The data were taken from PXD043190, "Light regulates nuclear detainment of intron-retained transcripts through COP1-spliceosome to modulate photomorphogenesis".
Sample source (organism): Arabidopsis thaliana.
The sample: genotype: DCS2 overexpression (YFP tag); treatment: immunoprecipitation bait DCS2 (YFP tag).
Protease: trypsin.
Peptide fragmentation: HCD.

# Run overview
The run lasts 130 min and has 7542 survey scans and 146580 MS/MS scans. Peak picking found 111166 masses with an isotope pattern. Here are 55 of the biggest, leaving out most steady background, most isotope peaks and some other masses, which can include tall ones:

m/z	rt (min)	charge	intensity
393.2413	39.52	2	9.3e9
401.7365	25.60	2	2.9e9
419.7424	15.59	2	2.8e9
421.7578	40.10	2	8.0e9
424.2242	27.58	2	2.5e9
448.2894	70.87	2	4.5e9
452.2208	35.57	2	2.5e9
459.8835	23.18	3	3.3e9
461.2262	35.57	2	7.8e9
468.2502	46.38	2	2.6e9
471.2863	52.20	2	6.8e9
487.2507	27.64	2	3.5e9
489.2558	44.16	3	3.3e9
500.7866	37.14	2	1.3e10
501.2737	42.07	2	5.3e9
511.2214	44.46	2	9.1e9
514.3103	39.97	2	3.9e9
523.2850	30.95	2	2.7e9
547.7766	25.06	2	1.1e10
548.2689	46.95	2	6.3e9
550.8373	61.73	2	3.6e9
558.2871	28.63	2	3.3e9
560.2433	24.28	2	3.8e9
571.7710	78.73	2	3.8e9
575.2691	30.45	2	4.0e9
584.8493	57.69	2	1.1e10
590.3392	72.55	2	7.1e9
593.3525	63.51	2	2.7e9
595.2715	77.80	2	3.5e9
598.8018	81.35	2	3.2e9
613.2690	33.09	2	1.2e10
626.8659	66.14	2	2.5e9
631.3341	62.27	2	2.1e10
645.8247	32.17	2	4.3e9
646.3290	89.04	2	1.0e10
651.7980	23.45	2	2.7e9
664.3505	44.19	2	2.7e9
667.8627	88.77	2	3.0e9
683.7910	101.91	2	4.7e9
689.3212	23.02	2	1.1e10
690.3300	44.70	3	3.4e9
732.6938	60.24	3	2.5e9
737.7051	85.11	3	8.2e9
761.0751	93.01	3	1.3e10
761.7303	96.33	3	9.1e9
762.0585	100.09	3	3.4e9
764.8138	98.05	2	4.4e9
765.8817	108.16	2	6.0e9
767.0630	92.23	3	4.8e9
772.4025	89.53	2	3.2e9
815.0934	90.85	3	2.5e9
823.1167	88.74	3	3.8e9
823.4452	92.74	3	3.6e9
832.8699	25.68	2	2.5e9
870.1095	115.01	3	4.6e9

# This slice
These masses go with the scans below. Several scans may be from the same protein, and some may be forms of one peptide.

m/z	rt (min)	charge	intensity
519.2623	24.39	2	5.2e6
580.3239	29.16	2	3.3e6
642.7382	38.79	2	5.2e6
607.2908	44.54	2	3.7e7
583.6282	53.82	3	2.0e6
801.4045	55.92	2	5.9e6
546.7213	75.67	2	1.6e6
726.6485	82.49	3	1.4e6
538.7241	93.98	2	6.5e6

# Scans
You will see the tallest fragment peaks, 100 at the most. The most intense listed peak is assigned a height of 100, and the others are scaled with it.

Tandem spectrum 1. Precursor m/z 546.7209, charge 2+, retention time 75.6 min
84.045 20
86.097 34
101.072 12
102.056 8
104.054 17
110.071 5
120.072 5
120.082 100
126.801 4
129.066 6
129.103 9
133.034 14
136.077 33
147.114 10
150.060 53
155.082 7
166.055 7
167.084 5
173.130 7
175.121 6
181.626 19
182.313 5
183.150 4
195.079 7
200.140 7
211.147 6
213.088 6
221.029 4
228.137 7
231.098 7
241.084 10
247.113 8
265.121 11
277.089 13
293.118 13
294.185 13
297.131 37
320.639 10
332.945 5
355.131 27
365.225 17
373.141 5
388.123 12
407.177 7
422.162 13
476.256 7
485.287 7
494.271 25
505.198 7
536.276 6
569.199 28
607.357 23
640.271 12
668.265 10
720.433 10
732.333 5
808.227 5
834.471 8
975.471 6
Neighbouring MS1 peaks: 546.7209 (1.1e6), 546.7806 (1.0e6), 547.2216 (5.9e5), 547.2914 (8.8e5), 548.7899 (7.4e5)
Best match: YEEM[+15.9949]VQFM (0.99)
From: 14-3-3-like protein G-BOX factor 14 lambda (GRF6, P48349) (or a close relative)
Annotation:
| m/z | ion |
|---|---|
| 120.082 | immonium F |
| 150.060 | y_1 |
| 297.131 | y_2 |
| 136.077 | immonium Y |
| 569.199 | b_4 |
| 84.045 | immonium E-H2O |
| 104.054 | immonium M |
| 293.118 | b_2 |
| 422.162 | b_3 |
| 640.271 | a_5 |
| 101.072 | immonium Q |
| 265.121 | a_2 |
| 668.265 | b_5 |
| 102.056 | immonium E |
| 505.198 | b_4-CH4SO |
| 407.177 | y_3-H2O |
| 732.333 | b_6-CH4SO |

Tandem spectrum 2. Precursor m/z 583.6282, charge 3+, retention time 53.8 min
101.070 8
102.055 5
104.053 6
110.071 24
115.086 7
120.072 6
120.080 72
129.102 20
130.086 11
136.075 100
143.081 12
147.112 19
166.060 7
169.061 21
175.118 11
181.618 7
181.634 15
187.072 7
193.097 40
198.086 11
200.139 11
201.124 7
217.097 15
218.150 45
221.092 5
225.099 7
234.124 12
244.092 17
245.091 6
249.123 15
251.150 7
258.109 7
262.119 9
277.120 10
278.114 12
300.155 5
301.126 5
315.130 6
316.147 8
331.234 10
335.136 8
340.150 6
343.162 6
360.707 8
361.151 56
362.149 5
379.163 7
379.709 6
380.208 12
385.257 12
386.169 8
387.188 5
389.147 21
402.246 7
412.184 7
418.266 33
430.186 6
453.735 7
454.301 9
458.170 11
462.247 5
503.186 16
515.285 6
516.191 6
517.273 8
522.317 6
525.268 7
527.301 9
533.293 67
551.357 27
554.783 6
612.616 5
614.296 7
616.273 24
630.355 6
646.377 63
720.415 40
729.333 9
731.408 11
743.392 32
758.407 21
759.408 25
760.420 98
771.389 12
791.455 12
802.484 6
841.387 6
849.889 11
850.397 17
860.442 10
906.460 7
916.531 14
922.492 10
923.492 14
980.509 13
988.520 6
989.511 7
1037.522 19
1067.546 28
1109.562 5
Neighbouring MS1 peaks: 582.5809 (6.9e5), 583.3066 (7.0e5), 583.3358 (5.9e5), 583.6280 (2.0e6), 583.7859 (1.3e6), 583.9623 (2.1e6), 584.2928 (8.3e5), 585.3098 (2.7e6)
Best match: AAQDIAAADMAPTHPIR (0.90)
From: 14-3-3-like protein G-BOX factor 14 lambda (GRF6, P48349)
Annotation:
| m/z | ion |
|---|---|
| 720.415 | y_6 |
| 110.071 | immonium H |
| 1037.522 | y_9 |
| 791.455 | y_7 |
| 385.257 | y_3 |
| 143.081 | b_2 |
| 175.118 | y_1 |
| 922.492 | y_8 |
| 101.070 | immonium Q |
| 386.169 | b_4 |
| 360.707 | y_6++ |
| 115.086 | a_2 |
| 104.053 | immonium M |
| 522.317 | y_4 |
| 554.783 | y_10++ |

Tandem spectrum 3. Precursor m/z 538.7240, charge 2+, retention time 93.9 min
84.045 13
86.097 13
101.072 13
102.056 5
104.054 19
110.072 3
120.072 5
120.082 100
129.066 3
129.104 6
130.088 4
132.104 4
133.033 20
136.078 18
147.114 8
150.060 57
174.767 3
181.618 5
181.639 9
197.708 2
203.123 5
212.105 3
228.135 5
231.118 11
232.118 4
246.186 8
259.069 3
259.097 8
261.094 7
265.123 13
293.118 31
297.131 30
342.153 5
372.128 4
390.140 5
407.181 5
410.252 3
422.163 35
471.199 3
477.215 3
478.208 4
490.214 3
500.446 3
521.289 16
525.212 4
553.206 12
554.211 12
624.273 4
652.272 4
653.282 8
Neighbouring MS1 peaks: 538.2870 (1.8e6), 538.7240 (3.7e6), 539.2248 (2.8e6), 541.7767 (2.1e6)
Compared with scan 1, the neutral mass is about 15.99 Da lighter. The peaks in common include that scan's b_2, b_3, y_1 and y_2. Shifted by that mass: scan 1's b_4 to 553.206, b_5 to 652.272.
Best match: YEEMVQFM (0.99)
From: 14-3-3-like protein G-BOX factor 14 lambda (GRF6, P48349) (or a close relative)
Annotation:
| m/z | ion |
|---|---|
| 120.082 | immonium F |
| 150.060 | y_1 |
| 422.163 | b_3 |
| 293.118 | b_2 |
| 297.131 | y_2 |
| 104.054 | immonium M |
| 136.078 | immonium Y |
| 265.123 | a_2 |
| 84.045 | immonium E-H2O |
| 101.072 | immonium Q |
| 553.206 | b_4 |
| 231.118 | internal MV |
| 259.097 | internal EE |
| 261.094 | internal EM |
| 203.123 | internal MV-CO |
| 390.140 | internal EEM |
| 102.056 | immonium E |
| 407.181 | y_3-H2O |
| 372.128 | internal EEM-H2O |
| 525.212 | a_4 |
| 652.272 | b_5 |

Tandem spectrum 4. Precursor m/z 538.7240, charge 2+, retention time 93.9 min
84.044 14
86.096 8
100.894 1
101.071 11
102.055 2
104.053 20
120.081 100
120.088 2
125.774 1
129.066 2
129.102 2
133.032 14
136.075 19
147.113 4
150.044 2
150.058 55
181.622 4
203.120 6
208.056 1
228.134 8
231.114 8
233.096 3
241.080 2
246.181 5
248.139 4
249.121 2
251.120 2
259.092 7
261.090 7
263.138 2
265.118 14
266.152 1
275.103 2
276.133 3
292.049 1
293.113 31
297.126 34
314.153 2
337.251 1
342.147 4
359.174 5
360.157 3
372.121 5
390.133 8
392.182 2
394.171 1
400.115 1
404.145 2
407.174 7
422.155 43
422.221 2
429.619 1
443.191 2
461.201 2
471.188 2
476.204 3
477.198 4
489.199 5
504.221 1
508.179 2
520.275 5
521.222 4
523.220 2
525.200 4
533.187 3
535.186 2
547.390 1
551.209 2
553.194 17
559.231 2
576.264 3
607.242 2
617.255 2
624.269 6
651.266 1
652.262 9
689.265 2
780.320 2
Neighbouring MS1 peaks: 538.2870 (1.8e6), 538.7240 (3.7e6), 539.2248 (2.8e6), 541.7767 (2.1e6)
The same precursor as scan 3 and at about the same time. Recurring here: that scan's b_2, b_3, b_4, b_5, y_1 and y_2.
Best match: YEEMVQFM (0.98)
From: 14-3-3-like protein G-BOX factor 14 lambda (GRF6, P48349) (or a close relative)
Annotation:
| m/z | ion |
|---|---|
| 120.081 | immonium F |
| 150.058 | y_1 |
| 422.155 | b_3 |
| 297.126 | y_2 |
| 293.113 | b_2 |
| 104.053 | immonium M |
| 136.075 | immonium Y |
| 553.194 | b_4 |
| 265.118 | a_2 |
| 84.044 | immonium E-H2O |
| 101.071 | immonium Q |
| 652.262 | b_5 |
| 228.134 | internal VQ |
| 231.114 | internal MV |
| 390.133 | internal EEM |
| 261.090 | internal EM |
| 407.174 | y_3-H2O |
| 259.092 | internal EE |
| 624.269 | a_5 |
| 203.120 | internal MV-CO |
| 359.174 | internal MVQ |
| 489.199 | internal EEMV |
| 372.121 | internal EEM-H2O |
| 525.200 | a_4 |
| 248.139 | internal QF-CO |
| 342.147 | internal EMV-H2O |
| 360.157 | internal EMV |
| 276.133 | internal QF |
| 233.096 | internal EM-CO |
| 535.186 | b_4-H2O |
| 241.080 | internal EE-H2O |
| 275.103 | b_2-H2O |
| 102.055 | immonium E |
| 780.320 | b_6 |
| 404.145 | b_3-H2O |

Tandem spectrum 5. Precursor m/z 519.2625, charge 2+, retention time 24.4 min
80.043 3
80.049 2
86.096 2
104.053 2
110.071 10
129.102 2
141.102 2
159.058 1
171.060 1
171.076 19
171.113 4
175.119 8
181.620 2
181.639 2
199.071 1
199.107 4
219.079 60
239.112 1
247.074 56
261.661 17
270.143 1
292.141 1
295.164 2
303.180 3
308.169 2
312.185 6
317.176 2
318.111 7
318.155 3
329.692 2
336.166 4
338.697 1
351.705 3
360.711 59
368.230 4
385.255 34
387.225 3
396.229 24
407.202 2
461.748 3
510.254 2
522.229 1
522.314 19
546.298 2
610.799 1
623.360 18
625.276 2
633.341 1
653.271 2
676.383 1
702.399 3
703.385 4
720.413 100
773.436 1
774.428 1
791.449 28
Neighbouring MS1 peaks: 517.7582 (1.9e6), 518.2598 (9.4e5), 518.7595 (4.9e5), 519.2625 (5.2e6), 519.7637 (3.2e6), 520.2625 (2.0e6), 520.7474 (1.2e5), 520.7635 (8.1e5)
Relative to scan 2, the neutral mass is about 711.35 Da lighter. Shared peaks include that scan's y_1, y_3, y_4, y_6, y_6++ and y_7.
Best match: DMAPTHPIR (0.99)
From: 14-3-3-like protein G-BOX factor 14 lambda (GRF6, P48349)
Annotation:
| m/z | ion |
|---|---|
| 720.413 | y_6 |
| 219.079 | a_2 |
| 360.711 | y_6++ |
| 247.074 | b_2 |
| 385.255 | y_3 |
| 791.449 | y_7 |
| 396.229 | y_7++ |
| 522.314 | y_4 |
| 623.360 | y_5 |
| 261.661 | y_4++ |
| 110.071 | immonium H |
| 175.119 | y_1 |
| 318.111 | b_3 |
| 312.185 | y_5++ |
| 336.166 | internal PTH |
| 199.107 | internal PT |
| 703.385 | y_6-NH3 |
| 171.113 | internal PT-CO |
| 368.230 | y_3-NH3 |
| 318.155 | internal PTH-H2O |
| 702.399 | y_6-H2O |
| 461.748 | y_8++ |
| 351.705 | y_6-H2O++ |
| 387.225 | y_7-H2O++ |
| 303.180 | y_5-H2O++ |
| 625.276 | a_6 |
| 510.254 | parent-H2O++ |
| 407.202 | internal APTH |
| 104.053 | immonium M |
| 546.298 | internal PTHPI |
| 653.271 | b_6 |
| 86.096 | immonium L/I |
| 773.436 | y_7-H2O |
| 774.428 | y_7-NH3 |
| 239.112 | internal TH |
| 270.143 | internal APT |

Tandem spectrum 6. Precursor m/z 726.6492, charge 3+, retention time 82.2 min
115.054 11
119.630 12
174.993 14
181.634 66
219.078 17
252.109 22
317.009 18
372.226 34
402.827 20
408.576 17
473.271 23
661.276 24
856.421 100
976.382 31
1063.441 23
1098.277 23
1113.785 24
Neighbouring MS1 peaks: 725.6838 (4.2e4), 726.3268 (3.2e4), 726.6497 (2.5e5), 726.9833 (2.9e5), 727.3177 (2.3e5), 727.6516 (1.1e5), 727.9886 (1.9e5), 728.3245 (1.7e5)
Best match: NHDFFWESMQPGGGDTPQK (0.90)
From: Superoxide dismutase [Fe] 3, chloroplastic (FSD3, Q9FMX0)
Annotation:
| m/z | ion |
|---|---|
| 856.421 | y_9 |
| 372.226 | y_3 |
| 976.382 | b_7 |
| 661.276 | b_5 |
| 473.271 | y_4 |
| 1063.441 | b_8 |
| 252.109 | b_2 |

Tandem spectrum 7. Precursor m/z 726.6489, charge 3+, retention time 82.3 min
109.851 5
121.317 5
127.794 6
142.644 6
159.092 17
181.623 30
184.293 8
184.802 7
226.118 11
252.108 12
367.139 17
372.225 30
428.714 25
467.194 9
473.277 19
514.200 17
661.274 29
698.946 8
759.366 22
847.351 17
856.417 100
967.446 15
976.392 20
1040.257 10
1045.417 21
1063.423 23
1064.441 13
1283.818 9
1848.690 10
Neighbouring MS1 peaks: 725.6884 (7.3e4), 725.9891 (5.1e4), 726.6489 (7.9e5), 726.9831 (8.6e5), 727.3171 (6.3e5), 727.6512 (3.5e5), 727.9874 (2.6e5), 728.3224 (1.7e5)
Same precursor as scan 6 and at about the same time. Shared peaks include scan 6's b_2, b_5, b_7, b_8, y_3, y_4 and y_9.
Best match: NHDFFWESMQPGGGDTPQK (0.99)
From: Superoxide dismutase [Fe] 3, chloroplastic (FSD3, Q9FMX0)
Annotation:
| m/z | ion |
|---|---|
| 856.417 | y_9 |
| 372.225 | y_3 |
| 661.274 | b_5 |
| 428.714 | y_9++ |
| 1063.423 | b_8 |
| 759.366 | y_8 |
| 1045.417 | b_8-H2O |
| 976.392 | b_7 |
| 473.277 | y_4 |
| 367.139 | b_3 |
| 514.200 | b_4 |
| 847.351 | b_6 |
| 159.092 | immonium W |
| 967.446 | y_10-NH3 |
| 252.108 | b_2 |
| 226.118 | internal QP |

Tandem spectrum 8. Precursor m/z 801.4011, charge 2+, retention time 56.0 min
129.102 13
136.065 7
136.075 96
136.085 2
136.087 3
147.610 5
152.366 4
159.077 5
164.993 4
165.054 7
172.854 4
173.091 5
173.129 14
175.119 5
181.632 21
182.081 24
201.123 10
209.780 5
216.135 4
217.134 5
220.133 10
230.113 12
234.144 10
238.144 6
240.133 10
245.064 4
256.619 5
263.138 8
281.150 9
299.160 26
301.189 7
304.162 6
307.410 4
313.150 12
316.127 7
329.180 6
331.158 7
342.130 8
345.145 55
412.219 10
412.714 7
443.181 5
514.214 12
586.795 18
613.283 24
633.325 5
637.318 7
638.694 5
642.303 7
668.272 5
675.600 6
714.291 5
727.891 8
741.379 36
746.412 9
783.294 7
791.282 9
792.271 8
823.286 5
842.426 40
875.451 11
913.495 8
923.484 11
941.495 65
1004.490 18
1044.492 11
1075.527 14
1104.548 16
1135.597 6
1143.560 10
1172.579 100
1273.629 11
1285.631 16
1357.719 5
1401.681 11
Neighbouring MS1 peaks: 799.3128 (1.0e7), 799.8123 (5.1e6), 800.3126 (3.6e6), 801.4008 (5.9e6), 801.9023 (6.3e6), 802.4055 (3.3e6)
Best match: VTGATPAEELTVEER (0.99)
From: 14-3-3-like protein G-BOX factor 14 lambda (GRF6, P48349)
Annotation:
| m/z | ion |
|---|---|
| 1172.579 | y_10 |
| 586.795 | y_10++ |
| 1004.490 | y_8 |
| 1075.527 | y_9 |
| 173.129 | a_2 |
| 230.113 | internal TGA |
| 1273.629 | y_11 |
| 1401.681 | y_13 |
| 875.451 | y_7 |
| 412.219 | b_5-H2O |
| 201.123 | b_2 |
| 240.133 | b_3-H2O |
| 746.412 | y_6 |
| 301.189 | a_4 |
| 637.318 | y_11++ |
| 329.180 | b_4 |
| 304.162 | y_2 |
| 633.325 | y_5 |
| 175.119 | y_1 |

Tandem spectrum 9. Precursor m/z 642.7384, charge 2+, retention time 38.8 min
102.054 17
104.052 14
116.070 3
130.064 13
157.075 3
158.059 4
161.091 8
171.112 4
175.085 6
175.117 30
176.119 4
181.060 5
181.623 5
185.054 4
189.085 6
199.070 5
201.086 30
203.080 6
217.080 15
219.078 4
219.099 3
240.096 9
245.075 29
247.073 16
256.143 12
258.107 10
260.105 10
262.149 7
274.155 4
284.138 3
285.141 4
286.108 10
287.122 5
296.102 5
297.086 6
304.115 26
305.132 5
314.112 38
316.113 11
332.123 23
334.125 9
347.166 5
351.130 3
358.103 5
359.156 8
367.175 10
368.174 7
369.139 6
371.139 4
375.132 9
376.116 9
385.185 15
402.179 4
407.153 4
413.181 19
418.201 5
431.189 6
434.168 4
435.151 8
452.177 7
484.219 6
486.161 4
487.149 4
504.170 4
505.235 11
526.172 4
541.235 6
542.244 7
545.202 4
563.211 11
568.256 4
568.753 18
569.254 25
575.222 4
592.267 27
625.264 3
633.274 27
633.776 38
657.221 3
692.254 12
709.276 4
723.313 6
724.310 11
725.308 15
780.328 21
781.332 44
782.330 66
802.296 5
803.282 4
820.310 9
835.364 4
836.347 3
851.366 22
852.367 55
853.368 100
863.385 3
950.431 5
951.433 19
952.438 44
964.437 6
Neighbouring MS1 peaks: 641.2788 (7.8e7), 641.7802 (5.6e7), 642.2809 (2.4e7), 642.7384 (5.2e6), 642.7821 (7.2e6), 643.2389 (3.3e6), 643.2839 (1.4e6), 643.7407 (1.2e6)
Best match: TSDMQEQMDEA (0.90)
From: 14-3-3-like protein G-BOX factor 14 lambda (GRF6, P48349) (or a close relative)
Annotation:
| m/z | ion |
|---|---|
| 201.086 | y_2-H2O |
| 304.115 | b_3 |
| 102.054 | immonium E |
| 104.052 | immonium M |
| 692.254 | b_6 |
| 563.211 | b_5 |
| 316.113 | y_3-H2O |
| 286.108 | b_3-H2O |
| 820.310 | b_7 |
| 334.125 | y_3 |
| 161.091 | a_2 |
| 435.151 | b_4 |
| 189.085 | b_2 |
| 802.296 | b_7-H2O |
| 545.202 | b_5-H2O |
| 575.222 | y_5-H2O |
| 803.282 | b_7-NH3 |
| 219.099 | y_2 |

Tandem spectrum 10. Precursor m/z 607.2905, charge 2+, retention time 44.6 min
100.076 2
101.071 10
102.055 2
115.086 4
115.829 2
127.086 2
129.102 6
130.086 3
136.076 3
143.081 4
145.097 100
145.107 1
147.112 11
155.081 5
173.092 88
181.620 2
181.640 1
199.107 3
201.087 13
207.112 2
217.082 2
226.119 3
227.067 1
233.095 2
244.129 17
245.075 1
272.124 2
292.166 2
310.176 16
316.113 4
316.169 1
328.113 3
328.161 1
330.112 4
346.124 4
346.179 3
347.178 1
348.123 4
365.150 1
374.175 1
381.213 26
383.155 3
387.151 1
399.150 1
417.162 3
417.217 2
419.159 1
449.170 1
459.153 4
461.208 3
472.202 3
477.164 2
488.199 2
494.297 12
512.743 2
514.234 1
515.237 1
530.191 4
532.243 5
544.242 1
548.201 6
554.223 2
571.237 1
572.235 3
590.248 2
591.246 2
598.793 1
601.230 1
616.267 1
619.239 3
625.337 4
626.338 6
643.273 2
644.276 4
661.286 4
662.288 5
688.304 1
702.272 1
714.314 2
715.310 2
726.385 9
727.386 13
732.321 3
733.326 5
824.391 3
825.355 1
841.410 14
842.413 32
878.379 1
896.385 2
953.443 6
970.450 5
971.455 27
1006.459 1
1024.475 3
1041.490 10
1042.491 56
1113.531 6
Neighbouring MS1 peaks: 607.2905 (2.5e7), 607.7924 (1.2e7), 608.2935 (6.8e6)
Best match: TAAEDTMLAYK (0.50); else TAAEDTMIAYK (0.50)
From: 14-3-3-like protein G-BOX factor 14 lambda (GRF6, P48349) (or a close relative)
Annotation (first sequence):
| m/z | ion |
|---|---|
| 145.097 | a_2 |
| 173.092 | b_2 |
| 381.213 | y_3 |
| 244.129 | b_3 |
| 310.176 | y_2 |
| 841.410 | y_7 |
| 201.087 | internal AE |
| 494.297 | y_4 |
| 147.112 | y_1 |
| 1041.490 | y_9 |
| 726.385 | y_6 |
| 129.102 | y_1-H2O |
| 970.450 | y_8 |
| 155.081 | b_2-H2O |
| 316.113 | internal AED |
| 330.112 | internal DTM-H2O |
| 625.337 | y_5 |
| 348.123 | internal DTM |
| 115.086 | internal AA-CO |
| 143.081 | internal AA |
| 346.124 | internal EDT |
| 130.086 | y_1-NH3 |
| 417.162 | internal AEDT |
| 461.208 | internal DTML |
| 328.113 | internal EDT-H2O |
| 824.391 | y_7-NH3 |
| 136.076 | immonium Y |
| 346.179 | internal TML |
| 226.119 | b_3-H2O |
| 417.217 | internal TMLA |
| 477.164 | internal EDTM |
| 217.082 | internal DT |
| 233.095 | internal TM |
| 102.055 | immonium E |
| 488.199 | b_5 |
| 272.124 | internal AAE |
| 292.166 | y_2-H2O |
| 316.169 | internal MLA |
| 387.151 | internal AAED |
| 245.075 | internal ED |
| 702.272 | b_7-H2O |
| 571.237 | b_6-H2O |
| 227.067 | internal ED-H2O |

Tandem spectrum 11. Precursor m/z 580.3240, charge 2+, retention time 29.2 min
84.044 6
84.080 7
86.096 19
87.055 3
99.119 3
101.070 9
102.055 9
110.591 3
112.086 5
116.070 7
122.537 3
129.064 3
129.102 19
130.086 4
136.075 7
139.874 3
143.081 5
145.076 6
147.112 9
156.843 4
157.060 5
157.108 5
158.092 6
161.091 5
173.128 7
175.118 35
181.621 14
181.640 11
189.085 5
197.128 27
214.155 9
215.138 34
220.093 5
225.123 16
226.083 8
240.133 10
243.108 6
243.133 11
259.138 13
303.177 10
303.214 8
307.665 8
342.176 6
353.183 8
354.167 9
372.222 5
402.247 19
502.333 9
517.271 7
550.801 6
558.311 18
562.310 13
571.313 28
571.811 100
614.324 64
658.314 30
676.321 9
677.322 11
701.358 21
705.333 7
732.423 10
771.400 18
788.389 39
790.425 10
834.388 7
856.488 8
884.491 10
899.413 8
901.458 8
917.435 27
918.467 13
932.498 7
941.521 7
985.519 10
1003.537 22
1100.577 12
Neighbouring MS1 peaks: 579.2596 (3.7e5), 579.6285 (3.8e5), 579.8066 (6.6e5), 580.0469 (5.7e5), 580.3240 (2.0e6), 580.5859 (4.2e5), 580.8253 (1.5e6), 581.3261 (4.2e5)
Best match: RAAETELLTR (0.99)
From: Uncharacterized protein AT5g10730 (At5g10730, Q9FT59)
Annotation:
| m/z | ion |
|---|---|
| 571.811 | parent-NH3++ |
| 175.118 | y_1 |
| 658.314 | b_6 |
| 571.313 | parent-H2O++ |
| 1003.537 | y_9 |
| 86.096 | immonium L/I |
| 771.400 | b_7 |
| 259.138 | y_2-NH3 |
| 985.519 | b_9 |
| 884.491 | b_8 |
| 732.423 | y_6 |
| 502.333 | y_4 |
| 102.055 | immonium E |
| 856.488 | a_8 |
| 932.498 | y_8 |
| 158.092 | y_1-NH3 |
| 84.044 | immonium E-H2O |
| 112.086 | immonium R-NH3 |
| 157.108 | y_1-H2O |
| 372.222 | y_3-NH3 |

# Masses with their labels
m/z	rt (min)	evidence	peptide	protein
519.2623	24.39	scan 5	DMAPTHPIR	GRF6
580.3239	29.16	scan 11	RAAETELLTR	Uncharacterized protein AT5g10730 (Q9FT59)
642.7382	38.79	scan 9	TSDMQEQMDEA	GRF6 (or a close relative)
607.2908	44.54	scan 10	TAAEDTMLAYK (I or L uncertain)	GRF6 (or a close relative)
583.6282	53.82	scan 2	AAQDIAAADMAPTHPIR	GRF6
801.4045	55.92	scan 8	VTGATPAEELTVEER	GRF6
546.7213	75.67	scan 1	YEEM[+15.9949]VQFM	GRF6 (or a close relative)
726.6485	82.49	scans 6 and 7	NHDFFWESMQPGGGDTPQK	FSD3
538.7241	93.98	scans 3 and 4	YEEMVQFM	GRF6 (or a close relative)

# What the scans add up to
- Scans 1, 2, 3, 4, 5, 8, 9 and 10: 6 peptides of 14-3-3-like protein G-BOX factor 14 lambda (GRF6, P48349). These scans cover residues 23-30, 34-48, 149-176 and 238-248 of its 248 residues. 3 of the peptides could also come from a close relative.